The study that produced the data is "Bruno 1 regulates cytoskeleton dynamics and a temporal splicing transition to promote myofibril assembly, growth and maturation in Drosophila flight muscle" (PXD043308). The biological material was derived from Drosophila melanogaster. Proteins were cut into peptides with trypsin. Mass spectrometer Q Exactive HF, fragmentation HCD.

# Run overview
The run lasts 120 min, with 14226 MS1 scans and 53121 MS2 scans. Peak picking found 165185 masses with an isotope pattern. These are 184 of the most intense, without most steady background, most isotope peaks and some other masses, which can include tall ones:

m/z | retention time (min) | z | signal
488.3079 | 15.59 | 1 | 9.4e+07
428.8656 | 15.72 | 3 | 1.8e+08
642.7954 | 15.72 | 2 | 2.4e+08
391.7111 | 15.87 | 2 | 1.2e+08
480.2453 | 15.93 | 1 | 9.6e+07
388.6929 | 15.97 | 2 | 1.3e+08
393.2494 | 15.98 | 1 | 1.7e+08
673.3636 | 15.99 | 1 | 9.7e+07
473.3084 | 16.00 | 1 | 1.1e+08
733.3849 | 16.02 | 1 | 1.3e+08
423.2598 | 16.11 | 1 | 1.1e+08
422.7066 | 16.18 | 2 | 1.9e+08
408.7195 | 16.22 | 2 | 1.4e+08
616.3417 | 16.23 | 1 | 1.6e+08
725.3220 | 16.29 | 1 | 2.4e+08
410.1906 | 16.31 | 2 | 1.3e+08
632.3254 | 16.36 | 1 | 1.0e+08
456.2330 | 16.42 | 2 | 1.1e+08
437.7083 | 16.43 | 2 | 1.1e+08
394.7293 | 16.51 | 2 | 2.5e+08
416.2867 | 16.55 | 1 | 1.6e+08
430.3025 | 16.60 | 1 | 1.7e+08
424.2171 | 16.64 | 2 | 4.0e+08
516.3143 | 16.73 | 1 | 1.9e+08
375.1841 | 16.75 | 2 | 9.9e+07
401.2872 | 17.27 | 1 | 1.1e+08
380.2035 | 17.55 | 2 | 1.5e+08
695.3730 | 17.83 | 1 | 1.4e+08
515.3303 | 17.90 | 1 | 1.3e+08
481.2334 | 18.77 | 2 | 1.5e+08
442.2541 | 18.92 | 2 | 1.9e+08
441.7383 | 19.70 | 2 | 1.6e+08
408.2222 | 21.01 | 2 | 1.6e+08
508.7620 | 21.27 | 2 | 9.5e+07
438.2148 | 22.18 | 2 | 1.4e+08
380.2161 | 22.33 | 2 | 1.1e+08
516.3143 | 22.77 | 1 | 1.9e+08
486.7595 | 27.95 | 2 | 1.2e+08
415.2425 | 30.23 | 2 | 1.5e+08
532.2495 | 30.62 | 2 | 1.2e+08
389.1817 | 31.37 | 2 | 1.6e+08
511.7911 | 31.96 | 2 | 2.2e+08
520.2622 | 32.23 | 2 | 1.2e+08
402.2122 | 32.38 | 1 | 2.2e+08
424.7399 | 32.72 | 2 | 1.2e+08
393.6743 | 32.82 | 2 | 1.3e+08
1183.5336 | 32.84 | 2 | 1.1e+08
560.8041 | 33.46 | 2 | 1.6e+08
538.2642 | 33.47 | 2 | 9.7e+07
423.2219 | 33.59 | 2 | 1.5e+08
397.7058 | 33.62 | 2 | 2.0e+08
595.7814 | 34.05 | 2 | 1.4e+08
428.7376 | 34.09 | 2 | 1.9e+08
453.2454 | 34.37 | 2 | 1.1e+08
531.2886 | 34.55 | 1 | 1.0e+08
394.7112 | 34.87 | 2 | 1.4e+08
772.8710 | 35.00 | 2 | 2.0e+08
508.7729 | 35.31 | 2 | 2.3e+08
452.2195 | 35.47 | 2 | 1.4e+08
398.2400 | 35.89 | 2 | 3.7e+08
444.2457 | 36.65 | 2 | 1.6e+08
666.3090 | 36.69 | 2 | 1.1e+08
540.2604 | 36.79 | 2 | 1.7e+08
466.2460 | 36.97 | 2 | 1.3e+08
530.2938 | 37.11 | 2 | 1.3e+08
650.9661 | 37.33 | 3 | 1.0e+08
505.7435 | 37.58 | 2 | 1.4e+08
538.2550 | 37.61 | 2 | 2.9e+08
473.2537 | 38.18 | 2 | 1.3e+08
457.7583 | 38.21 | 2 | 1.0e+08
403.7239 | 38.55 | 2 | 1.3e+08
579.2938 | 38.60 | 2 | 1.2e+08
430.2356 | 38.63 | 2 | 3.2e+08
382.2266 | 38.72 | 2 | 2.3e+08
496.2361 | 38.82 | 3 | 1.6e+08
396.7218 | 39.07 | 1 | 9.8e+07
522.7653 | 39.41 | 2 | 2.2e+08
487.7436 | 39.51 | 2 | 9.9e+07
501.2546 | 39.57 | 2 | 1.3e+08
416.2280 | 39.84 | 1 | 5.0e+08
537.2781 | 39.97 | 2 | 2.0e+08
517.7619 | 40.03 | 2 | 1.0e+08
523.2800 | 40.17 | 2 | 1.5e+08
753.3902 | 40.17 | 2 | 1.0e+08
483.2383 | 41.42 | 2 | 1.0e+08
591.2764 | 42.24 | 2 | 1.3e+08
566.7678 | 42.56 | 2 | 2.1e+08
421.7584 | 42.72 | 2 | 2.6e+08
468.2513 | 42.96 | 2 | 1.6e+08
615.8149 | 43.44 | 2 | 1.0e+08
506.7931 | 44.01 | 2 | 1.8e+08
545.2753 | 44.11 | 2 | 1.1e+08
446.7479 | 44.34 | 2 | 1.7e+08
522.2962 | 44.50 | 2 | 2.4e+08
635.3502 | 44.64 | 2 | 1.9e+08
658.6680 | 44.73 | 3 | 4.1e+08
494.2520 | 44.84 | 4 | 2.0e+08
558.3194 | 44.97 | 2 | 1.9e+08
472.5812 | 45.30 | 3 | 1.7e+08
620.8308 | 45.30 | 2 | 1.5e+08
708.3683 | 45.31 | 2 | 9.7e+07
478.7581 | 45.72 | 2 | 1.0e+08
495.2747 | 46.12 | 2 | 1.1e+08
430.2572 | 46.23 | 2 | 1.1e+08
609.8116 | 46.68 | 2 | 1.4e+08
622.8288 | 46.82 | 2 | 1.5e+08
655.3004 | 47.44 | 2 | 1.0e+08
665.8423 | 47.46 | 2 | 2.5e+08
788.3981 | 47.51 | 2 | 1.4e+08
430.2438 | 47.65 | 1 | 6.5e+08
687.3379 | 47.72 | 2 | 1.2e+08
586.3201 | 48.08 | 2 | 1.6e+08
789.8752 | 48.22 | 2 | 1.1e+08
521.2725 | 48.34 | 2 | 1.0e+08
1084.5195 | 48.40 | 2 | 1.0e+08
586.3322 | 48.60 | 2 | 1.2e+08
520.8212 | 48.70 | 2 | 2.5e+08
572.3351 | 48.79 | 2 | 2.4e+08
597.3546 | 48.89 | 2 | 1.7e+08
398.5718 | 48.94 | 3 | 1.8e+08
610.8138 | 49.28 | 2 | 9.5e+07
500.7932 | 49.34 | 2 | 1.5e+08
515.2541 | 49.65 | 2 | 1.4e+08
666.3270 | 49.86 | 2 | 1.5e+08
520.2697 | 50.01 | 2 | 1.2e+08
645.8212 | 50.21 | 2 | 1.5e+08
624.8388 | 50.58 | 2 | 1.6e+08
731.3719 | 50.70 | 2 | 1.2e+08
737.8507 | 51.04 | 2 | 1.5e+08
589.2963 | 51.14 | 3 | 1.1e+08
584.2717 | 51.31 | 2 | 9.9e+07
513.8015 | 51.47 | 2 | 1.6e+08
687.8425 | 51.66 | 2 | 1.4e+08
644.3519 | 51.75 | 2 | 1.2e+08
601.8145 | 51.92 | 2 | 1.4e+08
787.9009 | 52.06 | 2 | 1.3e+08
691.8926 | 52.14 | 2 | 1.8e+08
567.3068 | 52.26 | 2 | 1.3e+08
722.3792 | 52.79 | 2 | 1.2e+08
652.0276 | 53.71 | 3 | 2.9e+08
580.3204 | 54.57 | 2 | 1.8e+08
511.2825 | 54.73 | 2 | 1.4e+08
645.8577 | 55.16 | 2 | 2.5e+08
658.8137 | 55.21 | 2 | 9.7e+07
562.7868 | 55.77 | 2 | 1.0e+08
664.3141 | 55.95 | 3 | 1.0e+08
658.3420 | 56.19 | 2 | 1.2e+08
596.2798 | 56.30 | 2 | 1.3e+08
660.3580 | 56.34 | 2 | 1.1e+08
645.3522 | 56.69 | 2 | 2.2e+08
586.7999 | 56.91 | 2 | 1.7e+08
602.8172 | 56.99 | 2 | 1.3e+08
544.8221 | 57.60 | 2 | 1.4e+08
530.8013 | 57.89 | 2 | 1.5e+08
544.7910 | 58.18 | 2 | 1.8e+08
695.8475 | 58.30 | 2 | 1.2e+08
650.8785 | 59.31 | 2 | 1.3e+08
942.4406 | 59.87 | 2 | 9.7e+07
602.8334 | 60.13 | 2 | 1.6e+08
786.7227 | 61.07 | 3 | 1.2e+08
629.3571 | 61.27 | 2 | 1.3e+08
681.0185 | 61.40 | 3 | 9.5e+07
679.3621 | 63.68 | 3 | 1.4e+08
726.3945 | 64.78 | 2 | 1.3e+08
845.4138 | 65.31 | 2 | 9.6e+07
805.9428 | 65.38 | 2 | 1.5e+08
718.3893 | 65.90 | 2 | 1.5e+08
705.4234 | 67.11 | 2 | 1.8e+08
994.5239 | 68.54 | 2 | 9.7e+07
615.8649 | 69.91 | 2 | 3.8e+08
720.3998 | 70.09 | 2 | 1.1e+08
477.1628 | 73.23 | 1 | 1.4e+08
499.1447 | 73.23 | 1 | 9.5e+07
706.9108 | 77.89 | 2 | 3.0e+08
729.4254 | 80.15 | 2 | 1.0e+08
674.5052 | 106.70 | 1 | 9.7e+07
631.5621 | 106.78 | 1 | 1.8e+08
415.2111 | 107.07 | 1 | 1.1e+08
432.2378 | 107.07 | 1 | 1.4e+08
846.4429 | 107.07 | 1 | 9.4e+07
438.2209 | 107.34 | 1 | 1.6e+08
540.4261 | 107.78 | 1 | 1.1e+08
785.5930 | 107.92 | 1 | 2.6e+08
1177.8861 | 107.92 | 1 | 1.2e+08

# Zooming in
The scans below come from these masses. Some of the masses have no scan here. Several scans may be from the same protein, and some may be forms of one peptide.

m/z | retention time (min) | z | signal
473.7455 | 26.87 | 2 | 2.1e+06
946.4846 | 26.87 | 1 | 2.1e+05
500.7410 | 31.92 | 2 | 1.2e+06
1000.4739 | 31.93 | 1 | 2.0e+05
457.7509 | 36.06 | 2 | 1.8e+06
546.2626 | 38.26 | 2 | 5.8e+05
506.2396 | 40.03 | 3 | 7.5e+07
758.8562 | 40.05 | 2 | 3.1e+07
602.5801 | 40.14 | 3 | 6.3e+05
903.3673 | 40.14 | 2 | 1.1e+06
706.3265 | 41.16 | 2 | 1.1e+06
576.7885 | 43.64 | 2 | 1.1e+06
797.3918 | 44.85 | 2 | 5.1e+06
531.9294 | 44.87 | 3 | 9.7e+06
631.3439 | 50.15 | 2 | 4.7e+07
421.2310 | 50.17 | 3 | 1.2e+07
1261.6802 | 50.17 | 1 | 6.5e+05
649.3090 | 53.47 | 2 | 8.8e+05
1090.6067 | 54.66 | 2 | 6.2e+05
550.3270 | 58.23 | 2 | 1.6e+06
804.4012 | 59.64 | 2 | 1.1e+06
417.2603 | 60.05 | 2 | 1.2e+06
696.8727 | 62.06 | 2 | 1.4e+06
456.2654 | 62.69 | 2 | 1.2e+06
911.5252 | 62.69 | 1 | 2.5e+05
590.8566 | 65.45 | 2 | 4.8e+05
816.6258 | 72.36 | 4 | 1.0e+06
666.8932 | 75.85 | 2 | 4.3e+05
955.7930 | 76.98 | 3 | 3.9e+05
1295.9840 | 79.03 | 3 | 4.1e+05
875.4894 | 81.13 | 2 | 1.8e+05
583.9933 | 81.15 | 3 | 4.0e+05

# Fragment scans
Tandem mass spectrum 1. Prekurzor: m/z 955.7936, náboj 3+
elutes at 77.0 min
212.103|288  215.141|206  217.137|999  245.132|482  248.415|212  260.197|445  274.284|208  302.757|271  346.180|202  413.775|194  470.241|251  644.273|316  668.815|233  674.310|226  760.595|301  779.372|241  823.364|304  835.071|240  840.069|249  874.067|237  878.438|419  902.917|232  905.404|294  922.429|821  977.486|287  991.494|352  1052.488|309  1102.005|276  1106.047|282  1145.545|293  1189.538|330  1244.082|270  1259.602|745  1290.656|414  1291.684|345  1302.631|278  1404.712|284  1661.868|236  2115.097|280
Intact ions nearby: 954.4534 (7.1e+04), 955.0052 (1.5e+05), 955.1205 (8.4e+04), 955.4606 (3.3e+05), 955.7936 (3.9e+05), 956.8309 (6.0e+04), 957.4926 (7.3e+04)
Ions assigned: 823.364 y7, 922.429 y8, 1102.005 y18^2, 1259.602 y21^2, 840.069 y21^3, 245.132 b2, 346.180 b3, 674.310 y6-18, 905.404 y8-17, 217.137 a2
Proposed sequence: MITPAFHFNILQDFHEVMNENSTK picked at isotope +2
Confidence in the match: 0.90

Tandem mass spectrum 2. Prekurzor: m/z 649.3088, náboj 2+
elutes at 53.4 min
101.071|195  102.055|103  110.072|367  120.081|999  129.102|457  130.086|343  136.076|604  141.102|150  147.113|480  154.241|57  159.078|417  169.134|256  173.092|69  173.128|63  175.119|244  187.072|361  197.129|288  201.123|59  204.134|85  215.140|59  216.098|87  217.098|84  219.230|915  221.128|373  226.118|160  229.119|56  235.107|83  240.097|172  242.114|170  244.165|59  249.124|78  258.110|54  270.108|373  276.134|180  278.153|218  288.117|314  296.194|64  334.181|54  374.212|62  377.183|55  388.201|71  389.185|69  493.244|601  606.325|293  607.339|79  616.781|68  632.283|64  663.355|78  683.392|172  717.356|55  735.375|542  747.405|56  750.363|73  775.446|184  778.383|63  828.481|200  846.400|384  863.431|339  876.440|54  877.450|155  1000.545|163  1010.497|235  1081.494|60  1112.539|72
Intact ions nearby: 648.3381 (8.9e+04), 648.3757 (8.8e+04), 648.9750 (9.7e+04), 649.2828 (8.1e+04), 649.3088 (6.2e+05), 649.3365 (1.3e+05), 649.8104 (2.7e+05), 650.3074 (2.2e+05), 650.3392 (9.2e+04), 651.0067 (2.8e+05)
Ions assigned: 147.113 y1, 278.153 y2, 493.244 y4, 606.325 y5, 735.375 y6, 863.431 y7, 1010.497 y8, 187.072 b2, 288.117 b3, 129.102 y1-18, 130.086 y1-17, 388.201 y3-18, 389.185 y3-17, 717.356 y6-18, 846.400 y7-17, 270.108 b3-18, 159.078 a2, 173.092 int. AT, 173.128 int. IS-28, 201.123 int. IS, 216.098 int. SQ, 221.128 int. TF-28, 240.097 int. QE-18, 249.124 int. TF, 258.110 int. QE, 276.134 int. FQ, 377.183 int. TFQ, 101.071 Imm-Q, 102.055 Imm-E, 120.081 Imm-F
Proposed sequence: DATFQEISQMK
Confidence in the match: 0.99

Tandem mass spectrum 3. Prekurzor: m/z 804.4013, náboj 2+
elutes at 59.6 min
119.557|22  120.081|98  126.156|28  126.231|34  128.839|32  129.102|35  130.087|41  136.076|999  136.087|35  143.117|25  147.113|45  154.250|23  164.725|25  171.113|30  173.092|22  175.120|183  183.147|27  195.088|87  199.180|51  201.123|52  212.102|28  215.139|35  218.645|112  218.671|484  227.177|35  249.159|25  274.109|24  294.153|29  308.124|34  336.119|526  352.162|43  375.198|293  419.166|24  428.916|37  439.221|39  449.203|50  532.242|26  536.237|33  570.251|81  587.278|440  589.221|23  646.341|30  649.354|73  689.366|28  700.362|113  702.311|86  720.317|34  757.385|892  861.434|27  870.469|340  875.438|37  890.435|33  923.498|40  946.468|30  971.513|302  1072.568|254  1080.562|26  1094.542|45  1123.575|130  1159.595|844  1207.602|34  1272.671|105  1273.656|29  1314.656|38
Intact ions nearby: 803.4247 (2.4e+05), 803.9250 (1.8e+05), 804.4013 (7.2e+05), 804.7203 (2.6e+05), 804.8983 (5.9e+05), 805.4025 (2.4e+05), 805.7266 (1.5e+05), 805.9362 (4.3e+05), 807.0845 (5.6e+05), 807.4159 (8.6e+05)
Ions assigned: 175.120 y1, 375.198 y3, 587.278 y5, 700.362 y6, 757.385 y7, 870.469 y8, 971.513 y9, 1072.568 y10, 1159.595 y11, 1272.671 y12, 336.119 b3, 449.203 b4, 536.237 b5, 570.251 y5-17, 720.317 b7-18, 308.124 a3, 143.117 int. IG-28, 171.113 int. IG, 201.123 int. IS, 215.139 int. TI, 136.076 Imm-Y
Proposed sequence: DGYISTTIGLPDAER
Confidence in the match: 0.99

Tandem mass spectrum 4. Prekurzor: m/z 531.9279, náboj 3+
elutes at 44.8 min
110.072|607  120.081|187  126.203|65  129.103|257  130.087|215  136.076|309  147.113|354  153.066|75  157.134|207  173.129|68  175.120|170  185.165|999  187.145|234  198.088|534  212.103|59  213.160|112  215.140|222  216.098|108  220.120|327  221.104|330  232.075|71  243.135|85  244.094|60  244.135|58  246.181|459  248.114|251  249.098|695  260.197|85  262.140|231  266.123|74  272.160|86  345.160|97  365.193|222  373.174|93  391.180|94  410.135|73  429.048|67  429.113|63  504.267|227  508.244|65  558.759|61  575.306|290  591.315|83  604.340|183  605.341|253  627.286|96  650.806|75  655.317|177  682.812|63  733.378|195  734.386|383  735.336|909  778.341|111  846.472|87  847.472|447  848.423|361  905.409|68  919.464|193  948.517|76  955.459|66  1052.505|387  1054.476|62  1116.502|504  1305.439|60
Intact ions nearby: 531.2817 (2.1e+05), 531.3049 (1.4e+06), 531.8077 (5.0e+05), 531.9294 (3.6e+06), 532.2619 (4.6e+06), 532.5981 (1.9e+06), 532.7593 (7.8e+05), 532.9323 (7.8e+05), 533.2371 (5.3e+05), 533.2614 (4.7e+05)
Ions assigned: 147.113 y1, 246.181 y2, 508.244 y4, 655.317 y5, 905.409 y7, 1116.502 y9, 558.759 y9^2, 627.286 y10^2, 213.160 b2, 129.103 y1-18, 130.087 y1-17, 591.315 y5-64, 955.459 y8-64, 1052.505 y9-64, 185.165 a2, 365.193 int. VQH, 110.072 Imm-H, 120.081 Imm-F, 136.076 Imm-Y
Proposed sequence: LVQHPNSYFM(ox)DVK
Confidence in the match: 0.99

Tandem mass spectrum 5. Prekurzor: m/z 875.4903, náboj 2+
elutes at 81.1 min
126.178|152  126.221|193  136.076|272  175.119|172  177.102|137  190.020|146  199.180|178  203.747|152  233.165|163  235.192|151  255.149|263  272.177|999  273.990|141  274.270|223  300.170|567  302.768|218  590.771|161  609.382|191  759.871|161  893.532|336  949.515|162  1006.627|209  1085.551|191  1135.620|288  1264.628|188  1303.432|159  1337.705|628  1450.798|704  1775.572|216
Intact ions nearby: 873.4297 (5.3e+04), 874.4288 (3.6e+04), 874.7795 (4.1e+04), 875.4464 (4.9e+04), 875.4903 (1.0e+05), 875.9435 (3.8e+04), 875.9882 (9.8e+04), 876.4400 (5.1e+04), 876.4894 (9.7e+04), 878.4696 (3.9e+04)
Ions assigned: 175.119 y1, 609.382 y5, 893.532 y8, 1337.705 y12, 1450.798 y13, 300.170 b2, 272.177 a2
Proposed sequence: WLLSDEIANVALHLR
Confidence in the match: 0.90

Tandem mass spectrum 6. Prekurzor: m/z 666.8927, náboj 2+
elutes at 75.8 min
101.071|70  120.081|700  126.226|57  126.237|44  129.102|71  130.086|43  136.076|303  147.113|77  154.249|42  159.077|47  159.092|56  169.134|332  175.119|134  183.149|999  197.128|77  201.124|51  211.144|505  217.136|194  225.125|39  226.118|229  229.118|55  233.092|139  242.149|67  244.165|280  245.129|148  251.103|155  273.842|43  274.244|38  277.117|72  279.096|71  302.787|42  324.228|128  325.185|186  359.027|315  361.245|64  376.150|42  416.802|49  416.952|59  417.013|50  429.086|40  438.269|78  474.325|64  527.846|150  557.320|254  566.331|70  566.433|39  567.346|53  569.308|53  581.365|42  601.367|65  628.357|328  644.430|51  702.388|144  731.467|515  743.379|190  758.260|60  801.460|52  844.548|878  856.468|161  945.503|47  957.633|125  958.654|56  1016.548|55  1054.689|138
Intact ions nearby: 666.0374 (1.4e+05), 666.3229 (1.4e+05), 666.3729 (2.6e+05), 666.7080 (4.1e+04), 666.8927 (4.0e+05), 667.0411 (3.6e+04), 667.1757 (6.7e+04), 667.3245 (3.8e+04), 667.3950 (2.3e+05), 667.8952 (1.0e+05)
Ions assigned: 147.113 y1, 361.245 y3, 474.325 y4, 644.430 y6, 731.467 y7, 844.548 y8, 957.633 y9, 1054.689 y10, 527.846 y10^2, 279.096 b2, 376.150 b3, 129.102 y1-18, 130.086 y1-17, 251.103 a2, 324.228 int. PIL, 581.365 int. PILSAV, 136.076 Imm-Y
Proposed sequence: YDPILSAVLTLK
Confidence in the match: 0.99

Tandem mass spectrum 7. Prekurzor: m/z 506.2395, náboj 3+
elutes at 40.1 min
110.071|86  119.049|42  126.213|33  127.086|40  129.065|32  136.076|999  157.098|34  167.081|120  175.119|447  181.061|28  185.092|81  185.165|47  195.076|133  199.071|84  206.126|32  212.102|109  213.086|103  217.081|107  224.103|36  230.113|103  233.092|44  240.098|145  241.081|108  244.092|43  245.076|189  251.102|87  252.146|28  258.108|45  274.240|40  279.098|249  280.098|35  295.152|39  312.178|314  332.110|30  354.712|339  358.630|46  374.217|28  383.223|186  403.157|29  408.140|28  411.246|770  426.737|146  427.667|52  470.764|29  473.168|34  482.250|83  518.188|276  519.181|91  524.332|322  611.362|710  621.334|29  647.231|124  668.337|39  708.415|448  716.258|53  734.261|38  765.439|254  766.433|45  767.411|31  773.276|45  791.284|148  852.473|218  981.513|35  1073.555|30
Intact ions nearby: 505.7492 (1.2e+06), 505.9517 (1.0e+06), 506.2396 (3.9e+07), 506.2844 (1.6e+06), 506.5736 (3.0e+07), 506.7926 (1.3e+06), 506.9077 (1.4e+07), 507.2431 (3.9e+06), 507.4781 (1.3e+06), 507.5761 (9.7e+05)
Ions assigned: 175.119 y1, 312.178 y2, 411.246 y3, 206.126 y3^2, 524.332 y4, 611.362 y5, 708.415 y6, 354.712 y6^2, 765.439 y7, 383.223 y7^2, 852.473 y8, 426.737 y8^2, 981.513 y9, 258.108 b2, 295.152 y2-17, 374.217 y7-18^2, 482.250 y9-18^2, 240.098 b2-18, 241.081 b2-17, 403.157 b3-18, 518.188 b4-18, 647.231 b5-18, 734.261 b6-18, 791.284 b7-18, 230.113 a2, 157.098 int. PS-28, 167.081 int. PS-18, 185.092 int. PS, 199.071 int. ES-18, 217.081 int. ES, 245.076 int. DE, 251.102 int. YD-28, 279.098 int. YD, 332.110 int. DES, 408.140 int. EYD, 110.071 Imm-H, 136.076 Imm-Y
Proposed sequence: QEYDESGPSIVHR
Confidence in the match: 0.99

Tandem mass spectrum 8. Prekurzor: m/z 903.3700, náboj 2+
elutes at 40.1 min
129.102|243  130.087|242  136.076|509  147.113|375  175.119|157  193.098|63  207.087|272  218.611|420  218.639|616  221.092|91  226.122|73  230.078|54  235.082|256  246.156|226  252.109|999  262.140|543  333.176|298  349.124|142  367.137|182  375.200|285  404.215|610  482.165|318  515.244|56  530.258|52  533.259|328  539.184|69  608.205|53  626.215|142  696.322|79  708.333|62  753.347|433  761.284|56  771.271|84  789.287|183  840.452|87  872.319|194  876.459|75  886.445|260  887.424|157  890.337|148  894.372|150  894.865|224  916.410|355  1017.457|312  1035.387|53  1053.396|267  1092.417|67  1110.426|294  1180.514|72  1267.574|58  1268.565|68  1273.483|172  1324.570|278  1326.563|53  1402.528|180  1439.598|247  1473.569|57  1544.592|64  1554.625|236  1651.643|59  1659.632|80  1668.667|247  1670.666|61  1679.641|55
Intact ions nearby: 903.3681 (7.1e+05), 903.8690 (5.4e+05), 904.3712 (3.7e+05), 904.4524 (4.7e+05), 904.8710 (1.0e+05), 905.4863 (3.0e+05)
Ions assigned: 147.113 y1, 262.140 y2, 333.176 y3, 404.215 y4, 533.259 y5, 696.322 y6, 753.347 y7, 916.410 y8, 1017.457 y9, 1180.514 y10, 1324.570 y12, 1439.598 y13, 1554.625 y14, 1668.667 y15, 252.109 b2, 367.137 b3, 482.165 b4, 539.184 b5, 626.215 b6, 789.287 b7, 890.337 b8, 1053.396 b9, 1110.426 b10, 1273.483 b11, 1402.528 b12, 1473.569 b13, 1544.592 b14, 1659.632 b15, 129.102 y1-18, 130.087 y1-17, 515.244 y5-18, 1651.643 y15-17, 235.082 b2-17, 349.124 b3-18, 608.205 b6-18, 771.271 b7-18, 872.319 b8-18, 1035.387 b9-18, 1092.417 b10-18, 761.284 a7, 894.372 precursor-18^2, 894.865 precursor-17^2, 193.098 int. YG-28, 221.092 int. YG, 230.078 int. ND, 136.076 Imm-Y
Proposed sequence: HNDDGSYTYGYEAADK
Confidence in the match: 0.99

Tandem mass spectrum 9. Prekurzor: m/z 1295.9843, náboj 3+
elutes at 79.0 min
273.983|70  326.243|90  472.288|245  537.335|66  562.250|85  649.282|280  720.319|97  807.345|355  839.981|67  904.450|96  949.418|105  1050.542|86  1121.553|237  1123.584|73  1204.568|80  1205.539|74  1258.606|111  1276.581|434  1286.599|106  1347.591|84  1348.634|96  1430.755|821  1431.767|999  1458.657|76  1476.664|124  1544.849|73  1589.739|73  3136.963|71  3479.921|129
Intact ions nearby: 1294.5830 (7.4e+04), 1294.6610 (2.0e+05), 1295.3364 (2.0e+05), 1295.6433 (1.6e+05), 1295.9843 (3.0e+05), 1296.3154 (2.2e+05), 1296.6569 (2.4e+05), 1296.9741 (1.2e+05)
Ions assigned: 562.250 y6, 649.282 y7, 720.319 y8, 807.345 y9, 949.418 y11, 1205.539 y13, 1347.591 y15, 1476.664 y16, 1589.739 y17, 1276.581 b12, 1458.657 y16-18, 1258.606 b12-18, 537.335 int. PIVQV
Proposed sequence: IPVSVSYTEDGQPIVQVQQQVLEAAQQAASASGGADDK picked at isotope +1
Confidence in the match: 0.85

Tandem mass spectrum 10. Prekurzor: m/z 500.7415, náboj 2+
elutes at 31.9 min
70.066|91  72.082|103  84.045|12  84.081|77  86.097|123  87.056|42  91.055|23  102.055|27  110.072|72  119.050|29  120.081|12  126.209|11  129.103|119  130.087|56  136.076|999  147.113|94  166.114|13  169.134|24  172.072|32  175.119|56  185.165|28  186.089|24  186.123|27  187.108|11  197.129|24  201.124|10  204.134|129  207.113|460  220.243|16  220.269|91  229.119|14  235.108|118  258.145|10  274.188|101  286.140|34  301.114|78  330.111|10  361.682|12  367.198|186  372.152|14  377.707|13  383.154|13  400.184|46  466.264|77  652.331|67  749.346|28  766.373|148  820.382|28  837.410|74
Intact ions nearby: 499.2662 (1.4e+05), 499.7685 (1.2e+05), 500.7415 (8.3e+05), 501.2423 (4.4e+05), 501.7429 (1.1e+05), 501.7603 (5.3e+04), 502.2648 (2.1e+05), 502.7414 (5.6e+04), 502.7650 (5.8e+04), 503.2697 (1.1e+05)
Ions assigned: 147.113 y1, 204.134 y2, 367.198 y3, 466.264 y4, 652.331 y6, 766.373 y7, 837.410 y8, 235.108 b2, 129.103 y1-18, 130.087 y1-17, 186.123 y2-18, 187.108 y2-17, 749.346 y7-17, 820.382 y8-17, 207.113 a2, 172.072 int. NG, 186.089 int. AN, 201.124 int. EV-28, 229.119 int. EV, 286.140 int. GEV, 301.114 int. NGE, 372.152 int. ANGE, 400.184 int. NGEV, 72.082 Imm-V, 84.045 Imm-E-18, 84.081 Imm-K-17, 87.056 Imm-N, 102.055 Imm-E, 136.076 Imm-Y
Proposed sequence: YANGEVYGK
Confidence in the match: 0.99

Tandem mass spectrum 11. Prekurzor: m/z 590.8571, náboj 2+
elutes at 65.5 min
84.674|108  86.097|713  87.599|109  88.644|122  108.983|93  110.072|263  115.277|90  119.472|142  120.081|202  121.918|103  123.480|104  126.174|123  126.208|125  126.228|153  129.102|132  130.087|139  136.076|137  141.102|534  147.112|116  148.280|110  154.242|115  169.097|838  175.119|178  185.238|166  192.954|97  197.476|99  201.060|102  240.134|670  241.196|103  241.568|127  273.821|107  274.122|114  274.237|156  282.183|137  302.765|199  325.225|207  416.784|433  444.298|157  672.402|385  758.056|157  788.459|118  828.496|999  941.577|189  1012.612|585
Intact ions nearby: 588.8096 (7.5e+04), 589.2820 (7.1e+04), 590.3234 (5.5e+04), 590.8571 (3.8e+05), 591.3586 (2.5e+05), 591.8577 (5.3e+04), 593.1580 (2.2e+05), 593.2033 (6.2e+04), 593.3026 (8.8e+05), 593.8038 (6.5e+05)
Ions assigned: 175.119 y1, 444.298 y4, 672.402 y6, 828.496 y8, 941.577 y9, 1012.612 y10, 169.097 b2, 240.134 b3, 141.102 a2, 282.183 int. PAL, 86.097 Imm-L/I
Proposed sequence: APALGVLDVIGR
Confidence in the match: 0.99

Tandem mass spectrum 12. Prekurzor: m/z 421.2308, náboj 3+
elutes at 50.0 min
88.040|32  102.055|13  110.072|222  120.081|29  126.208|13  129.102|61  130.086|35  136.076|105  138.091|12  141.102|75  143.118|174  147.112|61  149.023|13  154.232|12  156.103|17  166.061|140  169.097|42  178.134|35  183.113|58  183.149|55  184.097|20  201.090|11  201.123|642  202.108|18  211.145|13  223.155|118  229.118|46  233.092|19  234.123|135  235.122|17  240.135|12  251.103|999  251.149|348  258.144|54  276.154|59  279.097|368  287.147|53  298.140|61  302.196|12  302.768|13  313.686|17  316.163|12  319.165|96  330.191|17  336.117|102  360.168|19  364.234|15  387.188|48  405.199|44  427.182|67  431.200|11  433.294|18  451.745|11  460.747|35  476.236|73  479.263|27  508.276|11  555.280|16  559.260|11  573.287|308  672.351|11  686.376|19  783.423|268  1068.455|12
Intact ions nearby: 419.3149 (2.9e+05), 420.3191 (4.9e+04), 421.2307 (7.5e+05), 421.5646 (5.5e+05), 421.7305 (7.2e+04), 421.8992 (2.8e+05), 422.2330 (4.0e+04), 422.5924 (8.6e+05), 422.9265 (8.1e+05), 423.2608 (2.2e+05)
Ions assigned: 147.112 y1, 276.154 y2, 405.199 y3, 476.236 y4, 573.287 y5, 287.147 y5^2, 686.376 y6, 783.423 y7, 460.747 y8^2, 229.118 b2, 479.263 b4, 240.135 b4^2, 129.102 y1-18, 130.086 y1-17, 258.144 y2-18, 387.188 y3-18, 555.280 y5-18, 451.745 y8-18^2, 508.276 y9-18^2, 88.040 a1, 201.123 a2, 298.140 int. PAE, 364.234 int. LLH, 427.182 int. PAEE, 102.055 Imm-E, 110.072 Imm-H
Proposed sequence: DLLHPLPAEEK
Confidence in the match: 0.99

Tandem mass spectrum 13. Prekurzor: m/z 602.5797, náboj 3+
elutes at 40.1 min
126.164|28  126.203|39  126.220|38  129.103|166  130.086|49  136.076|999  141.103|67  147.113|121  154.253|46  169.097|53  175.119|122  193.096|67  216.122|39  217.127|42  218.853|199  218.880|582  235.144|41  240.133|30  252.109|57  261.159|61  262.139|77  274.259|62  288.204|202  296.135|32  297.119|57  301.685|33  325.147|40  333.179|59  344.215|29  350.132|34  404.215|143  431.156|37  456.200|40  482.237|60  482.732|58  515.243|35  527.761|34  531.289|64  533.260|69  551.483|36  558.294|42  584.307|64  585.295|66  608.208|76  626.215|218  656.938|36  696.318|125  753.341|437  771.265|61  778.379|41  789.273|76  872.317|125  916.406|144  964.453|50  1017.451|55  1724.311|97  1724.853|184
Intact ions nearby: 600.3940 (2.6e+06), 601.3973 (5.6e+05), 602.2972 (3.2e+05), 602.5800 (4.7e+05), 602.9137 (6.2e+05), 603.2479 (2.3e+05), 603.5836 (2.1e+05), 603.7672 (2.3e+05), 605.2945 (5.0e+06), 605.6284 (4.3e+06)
The same neutral mass as scan 8, at another charge and at about the same time. Shared peaks include that scan's y2, y3, y4, y5, y6, y7, y8 and y9.
Ions assigned: 147.113 y1, 262.139 y2, 333.179 y3, 404.215 y4, 533.260 y5, 696.318 y6, 753.341 y7, 916.406 y8, 1017.451 y9, 252.109 b2, 626.215 b6, 789.273 b7, 129.103 y1-18, 130.086 y1-17, 515.243 y5-18, 608.208 b6-18, 771.265 b7-18, 872.317 b8-18, 350.132 int. GYE, 136.076 Imm-Y
Proposed sequence: HNDDGSYTYGYEAADK
Confidence in the match: 0.99

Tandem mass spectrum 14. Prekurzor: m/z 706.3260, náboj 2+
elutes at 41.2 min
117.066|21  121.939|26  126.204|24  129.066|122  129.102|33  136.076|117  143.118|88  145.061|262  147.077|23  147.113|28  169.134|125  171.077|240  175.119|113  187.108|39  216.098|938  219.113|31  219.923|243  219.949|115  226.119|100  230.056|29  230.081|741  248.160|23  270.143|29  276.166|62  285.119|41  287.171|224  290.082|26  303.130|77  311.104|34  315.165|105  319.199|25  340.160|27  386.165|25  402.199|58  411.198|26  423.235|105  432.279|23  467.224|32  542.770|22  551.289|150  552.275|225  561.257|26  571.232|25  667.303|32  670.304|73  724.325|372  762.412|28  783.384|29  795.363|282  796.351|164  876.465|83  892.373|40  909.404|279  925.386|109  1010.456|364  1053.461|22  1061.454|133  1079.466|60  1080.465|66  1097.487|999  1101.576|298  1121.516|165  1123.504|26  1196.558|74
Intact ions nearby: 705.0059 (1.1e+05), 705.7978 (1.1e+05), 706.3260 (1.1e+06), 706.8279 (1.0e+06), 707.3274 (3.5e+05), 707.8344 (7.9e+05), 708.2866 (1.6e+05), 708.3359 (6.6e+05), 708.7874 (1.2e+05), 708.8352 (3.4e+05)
Ions assigned: 175.119 y1, 276.166 y2, 423.235 y3, 552.275 y4, 667.303 y5, 724.325 y6, 795.363 y7, 909.404 y8, 1010.456 y9, 1097.487 y10, 1196.558 y11, 145.061 b2, 216.098 b3, 315.165 b4, 402.199 b5, 892.373 y8-17, 1079.466 y10-18, 1080.465 y10-17, 117.066 a2, 287.171 a4, 129.066 int. GA, 187.108 int. VS, 285.119 int. STN-18, 303.130 int. STN
Proposed sequence: SGAVSTNAGDEFTR
Confidence in the match: 0.99

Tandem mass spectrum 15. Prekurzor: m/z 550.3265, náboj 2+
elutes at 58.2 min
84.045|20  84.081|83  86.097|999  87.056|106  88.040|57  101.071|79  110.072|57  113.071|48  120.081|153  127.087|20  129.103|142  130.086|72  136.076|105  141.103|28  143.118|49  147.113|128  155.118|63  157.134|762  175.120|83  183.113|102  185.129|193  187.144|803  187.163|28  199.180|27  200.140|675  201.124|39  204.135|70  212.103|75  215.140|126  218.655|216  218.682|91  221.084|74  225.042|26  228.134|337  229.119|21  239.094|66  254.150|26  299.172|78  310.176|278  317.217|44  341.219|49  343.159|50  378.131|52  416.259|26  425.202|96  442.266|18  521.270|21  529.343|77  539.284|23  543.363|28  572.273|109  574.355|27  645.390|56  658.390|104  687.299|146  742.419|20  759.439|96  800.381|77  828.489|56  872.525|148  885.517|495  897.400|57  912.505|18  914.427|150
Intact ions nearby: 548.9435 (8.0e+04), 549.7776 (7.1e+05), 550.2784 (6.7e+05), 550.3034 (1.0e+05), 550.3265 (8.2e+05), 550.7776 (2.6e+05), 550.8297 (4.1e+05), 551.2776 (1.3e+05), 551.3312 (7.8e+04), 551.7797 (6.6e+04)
Ions assigned: 147.113 y1, 204.135 y2, 317.217 y3, 574.355 y6, 645.390 y7, 759.439 y8, 872.525 y9, 228.134 b2, 341.219 b3, 129.103 y1-18, 130.086 y1-17, 742.419 y8-17, 87.056 a1, 200.140 a2, 84.081 Imm-K-17, 86.097 Imm-L/I
Proposed sequence: NILNAGSLLGK
Confidence in the match: 0.99
Further peaks fit a co-eluting peptide: ALNLDFDYK (2+, m/z 549.78): 185.129 b2, 299.172 b3, 310.176 y2, 425.202 y3, 572.273 y4, 687.299 y5, 800.381 y6, 914.427 y7

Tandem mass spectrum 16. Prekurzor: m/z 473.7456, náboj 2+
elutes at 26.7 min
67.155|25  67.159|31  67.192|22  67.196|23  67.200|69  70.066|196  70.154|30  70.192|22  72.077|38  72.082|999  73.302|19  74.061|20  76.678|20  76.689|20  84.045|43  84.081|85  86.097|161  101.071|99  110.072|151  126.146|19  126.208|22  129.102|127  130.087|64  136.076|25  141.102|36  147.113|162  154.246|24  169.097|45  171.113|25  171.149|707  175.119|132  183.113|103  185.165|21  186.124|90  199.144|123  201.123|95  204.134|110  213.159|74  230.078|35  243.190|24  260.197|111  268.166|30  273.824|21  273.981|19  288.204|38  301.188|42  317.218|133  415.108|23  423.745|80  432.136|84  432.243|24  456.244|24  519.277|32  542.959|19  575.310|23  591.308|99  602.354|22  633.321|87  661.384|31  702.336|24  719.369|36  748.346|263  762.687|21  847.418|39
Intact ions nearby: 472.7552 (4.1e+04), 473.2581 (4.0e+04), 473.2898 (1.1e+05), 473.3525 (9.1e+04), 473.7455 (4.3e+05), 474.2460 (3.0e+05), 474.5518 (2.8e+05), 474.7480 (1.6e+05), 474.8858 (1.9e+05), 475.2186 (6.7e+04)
Ions assigned: 147.113 y1, 204.134 y2, 317.218 y3, 432.243 y4, 519.277 y5, 633.321 y6, 748.346 y7, 847.418 y8, 199.144 b2, 129.102 y1-18, 130.087 y1-17, 186.124 y2-18, 171.149 a2, 171.113 int. LG, 230.078 int. DN, 432.136 int. DNSD, 72.082 Imm-V, 84.081 Imm-K-17, 86.097 Imm-L/I
Proposed sequence: VVDNSDLGK
Confidence in the match: 0.99

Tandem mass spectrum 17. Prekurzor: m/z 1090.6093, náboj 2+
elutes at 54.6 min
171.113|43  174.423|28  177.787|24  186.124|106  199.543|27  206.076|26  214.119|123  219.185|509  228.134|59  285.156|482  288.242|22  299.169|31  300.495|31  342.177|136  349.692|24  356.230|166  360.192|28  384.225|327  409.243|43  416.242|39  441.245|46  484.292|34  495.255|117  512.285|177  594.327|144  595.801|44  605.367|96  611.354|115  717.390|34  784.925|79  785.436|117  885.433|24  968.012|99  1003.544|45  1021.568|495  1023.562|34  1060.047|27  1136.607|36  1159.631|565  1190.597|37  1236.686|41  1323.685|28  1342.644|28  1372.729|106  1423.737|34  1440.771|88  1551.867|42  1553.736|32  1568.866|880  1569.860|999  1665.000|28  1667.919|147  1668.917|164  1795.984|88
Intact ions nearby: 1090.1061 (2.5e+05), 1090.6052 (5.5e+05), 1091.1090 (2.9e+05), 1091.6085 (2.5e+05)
Ions assigned: nothing assigned
Proposed sequence: no peptide assigned

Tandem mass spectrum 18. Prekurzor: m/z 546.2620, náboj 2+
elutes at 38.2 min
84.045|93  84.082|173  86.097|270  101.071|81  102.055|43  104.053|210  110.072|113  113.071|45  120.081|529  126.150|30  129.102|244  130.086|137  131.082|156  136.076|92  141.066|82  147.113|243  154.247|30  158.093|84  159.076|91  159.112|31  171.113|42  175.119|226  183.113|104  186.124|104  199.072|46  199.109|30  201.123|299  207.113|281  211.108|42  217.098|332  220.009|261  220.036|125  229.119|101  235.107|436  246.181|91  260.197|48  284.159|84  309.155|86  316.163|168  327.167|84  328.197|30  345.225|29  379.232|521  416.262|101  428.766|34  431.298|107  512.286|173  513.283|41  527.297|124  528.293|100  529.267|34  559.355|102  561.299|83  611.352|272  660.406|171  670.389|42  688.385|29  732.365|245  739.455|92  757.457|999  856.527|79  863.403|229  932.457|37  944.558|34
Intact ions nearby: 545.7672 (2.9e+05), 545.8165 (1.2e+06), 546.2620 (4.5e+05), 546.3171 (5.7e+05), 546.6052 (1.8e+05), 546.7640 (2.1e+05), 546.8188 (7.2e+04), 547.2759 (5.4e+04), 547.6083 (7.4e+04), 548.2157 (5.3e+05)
Ions assigned: 175.119 y1, 345.225 y3, 561.299 y5, 732.365 y7, 863.403 y8, 229.119 b2, 158.093 y1-17, 328.197 y3-17, 211.108 b2-18, 102.055 a1, 201.123 a2, 84.045 Imm-E-18, 86.097 Imm-L/I, 104.053 Imm-M
Proposed sequence: EVMGNSELGR
Confidence in the match: 0.98

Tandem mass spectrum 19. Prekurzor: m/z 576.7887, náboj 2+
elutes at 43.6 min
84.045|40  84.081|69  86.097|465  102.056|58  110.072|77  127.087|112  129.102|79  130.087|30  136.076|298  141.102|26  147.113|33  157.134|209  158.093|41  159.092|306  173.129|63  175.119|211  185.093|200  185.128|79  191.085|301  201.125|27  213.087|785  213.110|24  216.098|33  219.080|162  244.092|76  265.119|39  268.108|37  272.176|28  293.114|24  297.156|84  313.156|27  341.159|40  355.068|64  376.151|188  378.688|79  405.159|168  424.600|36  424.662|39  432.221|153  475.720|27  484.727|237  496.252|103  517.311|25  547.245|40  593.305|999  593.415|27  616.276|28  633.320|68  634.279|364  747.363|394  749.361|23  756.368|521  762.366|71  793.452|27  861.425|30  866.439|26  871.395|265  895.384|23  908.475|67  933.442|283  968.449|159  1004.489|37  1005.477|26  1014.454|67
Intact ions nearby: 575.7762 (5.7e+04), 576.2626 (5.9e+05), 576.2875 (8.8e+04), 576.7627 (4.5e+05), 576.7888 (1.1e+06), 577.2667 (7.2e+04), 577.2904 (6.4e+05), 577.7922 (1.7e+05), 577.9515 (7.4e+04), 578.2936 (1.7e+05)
Ions assigned: 175.119 y1, 496.252 y4, 593.305 y5, 297.156 y5^2, 756.368 y6, 378.688 y6^2, 871.395 y7, 968.449 y8, 484.727 y8^2, 185.128 b2, 158.093 y1-17, 475.720 y8-18^2, 157.134 a2, 185.093 int. PD-28, 213.087 int. PD, 376.151 int. PDY, 86.097 Imm-L/I, 136.076 Imm-Y
Proposed sequence: LAPDYPAYSR
Confidence in the match: 0.99
Further peaks fit a co-eluting peptide: M(ox)AWLSDQER (2+, m/z 576.26): 219.080 b2, 405.159 b3, 432.221 y3, 547.245 y4, 634.279 y5, 747.363 y6, 933.442 y7

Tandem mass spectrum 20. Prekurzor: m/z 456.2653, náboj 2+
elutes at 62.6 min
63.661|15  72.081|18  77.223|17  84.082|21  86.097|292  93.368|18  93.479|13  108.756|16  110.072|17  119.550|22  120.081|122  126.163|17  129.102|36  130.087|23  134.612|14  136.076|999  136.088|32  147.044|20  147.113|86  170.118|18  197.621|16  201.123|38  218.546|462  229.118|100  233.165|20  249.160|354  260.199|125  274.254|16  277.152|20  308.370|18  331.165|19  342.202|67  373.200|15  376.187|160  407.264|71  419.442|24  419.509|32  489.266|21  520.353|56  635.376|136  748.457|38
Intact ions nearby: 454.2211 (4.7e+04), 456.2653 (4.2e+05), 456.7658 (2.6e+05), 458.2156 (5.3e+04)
Ions assigned: 147.113 y1, 260.199 y2, 407.264 y3, 520.353 y4, 635.376 y5, 748.457 y6, 277.152 b2, 129.102 y1-18, 130.087 y1-17, 249.160 a2, 201.123 int. LD-28, 229.118 int. LD, 342.202 int. LDL, 376.187 int. DLF, 489.266 int. LDLF, 84.082 Imm-K-17, 86.097 Imm-L/I, 120.081 Imm-F, 136.076 Imm-Y
Proposed sequence: YLDLFIK
Confidence in the match: 0.99

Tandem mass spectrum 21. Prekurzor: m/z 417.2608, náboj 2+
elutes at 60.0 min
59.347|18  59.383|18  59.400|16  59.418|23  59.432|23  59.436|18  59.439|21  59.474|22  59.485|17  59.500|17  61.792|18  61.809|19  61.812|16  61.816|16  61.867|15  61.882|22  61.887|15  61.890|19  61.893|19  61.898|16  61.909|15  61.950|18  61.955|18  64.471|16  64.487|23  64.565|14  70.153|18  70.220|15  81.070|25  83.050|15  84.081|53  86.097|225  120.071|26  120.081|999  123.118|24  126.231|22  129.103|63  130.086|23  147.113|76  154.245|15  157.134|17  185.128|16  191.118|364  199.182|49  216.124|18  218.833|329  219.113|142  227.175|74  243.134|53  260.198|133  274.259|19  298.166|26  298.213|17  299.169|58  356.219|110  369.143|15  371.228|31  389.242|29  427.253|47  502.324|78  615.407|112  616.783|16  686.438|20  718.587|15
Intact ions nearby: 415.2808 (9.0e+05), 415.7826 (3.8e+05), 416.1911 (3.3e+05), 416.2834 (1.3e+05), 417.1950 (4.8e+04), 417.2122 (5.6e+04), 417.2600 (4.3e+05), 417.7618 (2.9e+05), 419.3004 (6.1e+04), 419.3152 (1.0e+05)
Ions assigned: 147.113 y1, 260.198 y2, 389.242 y3, 502.324 y4, 615.407 y5, 219.113 b2, 129.103 y1-18, 130.086 y1-17, 371.228 y3-18, 191.118 a2, 157.134 int. AL-28, 185.128 int. AL, 199.182 int. LL-28, 227.175 int. LL, 243.134 int. LE, 298.213 int. ALL, 356.219 int. LLE, 427.253 int. ALLE, 84.081 Imm-K-17, 86.097 Imm-L/I, 120.081 Imm-F
Proposed sequence: FALLEIK
Confidence in the match: 0.75
Close rivals: FALLELK (0.20)

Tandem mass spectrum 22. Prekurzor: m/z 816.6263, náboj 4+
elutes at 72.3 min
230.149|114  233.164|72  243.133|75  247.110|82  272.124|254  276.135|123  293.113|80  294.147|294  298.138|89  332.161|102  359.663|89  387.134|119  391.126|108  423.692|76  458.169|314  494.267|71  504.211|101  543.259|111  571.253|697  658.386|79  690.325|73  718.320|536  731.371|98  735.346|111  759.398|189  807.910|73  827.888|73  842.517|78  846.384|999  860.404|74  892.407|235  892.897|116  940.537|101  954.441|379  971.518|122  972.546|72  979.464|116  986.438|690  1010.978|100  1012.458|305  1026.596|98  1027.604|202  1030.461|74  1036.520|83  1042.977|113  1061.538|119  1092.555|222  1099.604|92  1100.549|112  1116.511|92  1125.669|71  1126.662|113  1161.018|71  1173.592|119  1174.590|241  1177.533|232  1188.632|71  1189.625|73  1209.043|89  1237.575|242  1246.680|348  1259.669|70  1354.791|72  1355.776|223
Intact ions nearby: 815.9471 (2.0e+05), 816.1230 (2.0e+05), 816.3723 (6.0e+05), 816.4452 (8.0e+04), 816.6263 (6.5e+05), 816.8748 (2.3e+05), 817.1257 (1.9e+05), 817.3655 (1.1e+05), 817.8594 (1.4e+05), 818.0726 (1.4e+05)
Ions assigned: 294.147 y2, 494.267 y4, 1161.018 y20^2, 387.134 b3, 458.169 b4, 571.253 b5, 718.320 b6, 846.384 b7, 1030.461 b9, 1177.533 b10, 230.149 y2-64, 276.135 y2-18, 1012.458 b9-18, 543.259 a5, 690.325 a6, 298.138 int. PEA, 332.161 int. PSF
Proposed sequence: C(cam)PEALFQPSFLGM(ox)EAC(cam)GIHETTYNSIM(ox)K
Confidence in the match: 0.90

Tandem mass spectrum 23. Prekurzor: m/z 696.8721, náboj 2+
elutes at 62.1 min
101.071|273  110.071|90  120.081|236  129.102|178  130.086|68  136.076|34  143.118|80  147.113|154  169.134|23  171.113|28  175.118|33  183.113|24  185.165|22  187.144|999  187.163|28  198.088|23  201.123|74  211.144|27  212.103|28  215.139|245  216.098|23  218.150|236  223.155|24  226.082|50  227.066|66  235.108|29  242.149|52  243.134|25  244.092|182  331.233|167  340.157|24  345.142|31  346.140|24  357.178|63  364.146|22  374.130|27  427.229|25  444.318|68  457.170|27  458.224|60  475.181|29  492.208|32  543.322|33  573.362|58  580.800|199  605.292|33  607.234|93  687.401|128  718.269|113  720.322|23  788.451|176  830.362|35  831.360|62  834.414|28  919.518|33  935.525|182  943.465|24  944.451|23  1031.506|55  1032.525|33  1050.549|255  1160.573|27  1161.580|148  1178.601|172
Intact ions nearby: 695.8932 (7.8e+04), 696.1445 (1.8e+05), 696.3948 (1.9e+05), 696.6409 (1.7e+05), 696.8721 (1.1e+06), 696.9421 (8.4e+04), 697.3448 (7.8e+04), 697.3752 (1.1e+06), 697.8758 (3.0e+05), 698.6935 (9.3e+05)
Ions assigned: 147.113 y1, 218.150 y2, 331.233 y3, 444.318 y4, 573.362 y5, 687.401 y6, 788.451 y7, 935.525 y8, 1050.549 y9, 1178.601 y10, 215.139 b2, 458.224 b4, 605.292 b5, 129.102 y1-18, 130.086 y1-17, 201.123 y2-17, 1161.580 y10-17, 580.800 y10-18^2, 187.144 a2, 198.088 int. TN-18, 216.098 int. TN, 242.149 int. LQ, 243.134 int. EI, 244.092 int. QD, 345.142 int. TNE, 357.178 int. LQD, 492.208 int. QDFT, 101.071 Imm-Q, 120.081 Imm-F
Proposed sequence: TLQDFTNEIIAK
Confidence in the match: 0.99

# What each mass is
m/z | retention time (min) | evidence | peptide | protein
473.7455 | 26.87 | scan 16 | VVDNSDLGK | mRpL14
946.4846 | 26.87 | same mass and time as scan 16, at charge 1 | VVDNSDLGK | mRpL14
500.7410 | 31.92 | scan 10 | YANGEVYGK | Cpr97Eb
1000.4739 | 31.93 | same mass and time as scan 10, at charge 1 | YANGEVYGK | Cpr97Eb
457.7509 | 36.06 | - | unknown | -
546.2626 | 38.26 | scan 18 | EVMGNSELGR | Cyp4e2
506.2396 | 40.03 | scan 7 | QEYDESGPSIVHR | Act5C (or a close relative)
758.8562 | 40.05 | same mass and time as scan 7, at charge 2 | QEYDESGPSIVHR | Act5C (or a close relative)
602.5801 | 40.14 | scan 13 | HNDDGSYTYGYEAADK | Cpr97Eb
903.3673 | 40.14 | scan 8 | HNDDGSYTYGYEAADK | Cpr97Eb
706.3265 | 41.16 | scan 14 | SGAVSTNAGDEFTR | Cyp4e2
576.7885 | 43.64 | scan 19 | LAPDYPAYSR | Cyp4e2
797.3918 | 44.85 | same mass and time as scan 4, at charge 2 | LVQHPNSYFM(ox)DVK | RpS27
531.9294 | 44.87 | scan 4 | LVQHPNSYFM(ox)DVK | RpS27
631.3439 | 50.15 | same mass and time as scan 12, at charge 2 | DLLHPLPAEEK | RpS27
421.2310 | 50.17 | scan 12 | DLLHPLPAEEK | RpS27
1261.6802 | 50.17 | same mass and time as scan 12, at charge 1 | DLLHPLPAEEK | RpS27
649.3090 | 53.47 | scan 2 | DATFQEISQMK | Cyp4e2
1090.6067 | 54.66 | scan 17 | unknown | -
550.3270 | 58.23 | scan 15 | NILNAGSLLGK | Pdss2
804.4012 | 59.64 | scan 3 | DGYISTTIGLPDAER | Cyp4e2
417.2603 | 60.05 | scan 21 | FALLEIK (I or L uncertain) | Cyp4e2 (or a close relative)
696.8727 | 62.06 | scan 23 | TLQDFTNEIIAK | Cyp4e2 (or a close relative)
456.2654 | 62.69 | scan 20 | YLDLFIK | Cyp4e2 (or a close relative)
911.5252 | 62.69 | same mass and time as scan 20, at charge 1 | YLDLFIK | Cyp4e2 (or a close relative)
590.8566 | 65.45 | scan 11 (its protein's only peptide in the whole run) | APALGVLDVIGR | Acbp8 (rests on one peptide)
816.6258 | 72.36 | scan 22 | C(cam)PEALFQPSFLGM(ox)EAC(cam)GIHETTYNSIM(ox)K | Act5C
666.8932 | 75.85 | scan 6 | YDPILSAVLTLK | Cyp4e2 (or a close relative)
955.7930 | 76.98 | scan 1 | MITPAFHFNILQDFHEVMNENSTK picked at isotope +2 | Cyp4e2 (or a close relative)
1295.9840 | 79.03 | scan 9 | IPVSVSYTEDGQPIVQVQQQVLEAAQQAASASGGADDK picked at isotope +1 | pzg
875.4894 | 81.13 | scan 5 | WLLSDEIANVALHLR | Pdss2
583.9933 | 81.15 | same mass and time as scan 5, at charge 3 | WLLSDEIANVALHLR | Pdss2

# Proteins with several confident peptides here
- Scans 1, 2, 3, 6, 14, 18, 19, 20, 21 and 23: 10 peptides of Cytochrome P450 4e2 (Cyp4e2, Q27606). These scans cover residues 130-153, 229-238, 242-253, 260-273, 339-366, 449-455, 478-492 and 502-513 of its 526 residues. 5 of the peptides could also come from a close relative.
- Scans 4 and 12: 2 peptides of 40S ribosomal protein S27 (RpS27, Q9VBU9). These scans cover residues 6-16 and 24-36 of its 84 residues.
- Scans 5 and 15: 2 peptides of Decaprenyl diphosphate synthase subunit 2, isoform A (Pdss2, Q9VP87). These scans cover residues 89-103 and 302-312 of its 448 residues.
- Scans 7 and 22: 2 peptides of Actin-5C (Act5C, P10987). These scans cover residues 258-285 and 361-373 of its 376 residues. 1 of the peptides could also come from a close relative.
- Scans 8, 10 and 13: 2 peptides of Cuticular protein 97Eb (Cpr97Eb, Q9VB81). These scans cover residues 38-53 and 61-69 of its 235 residues.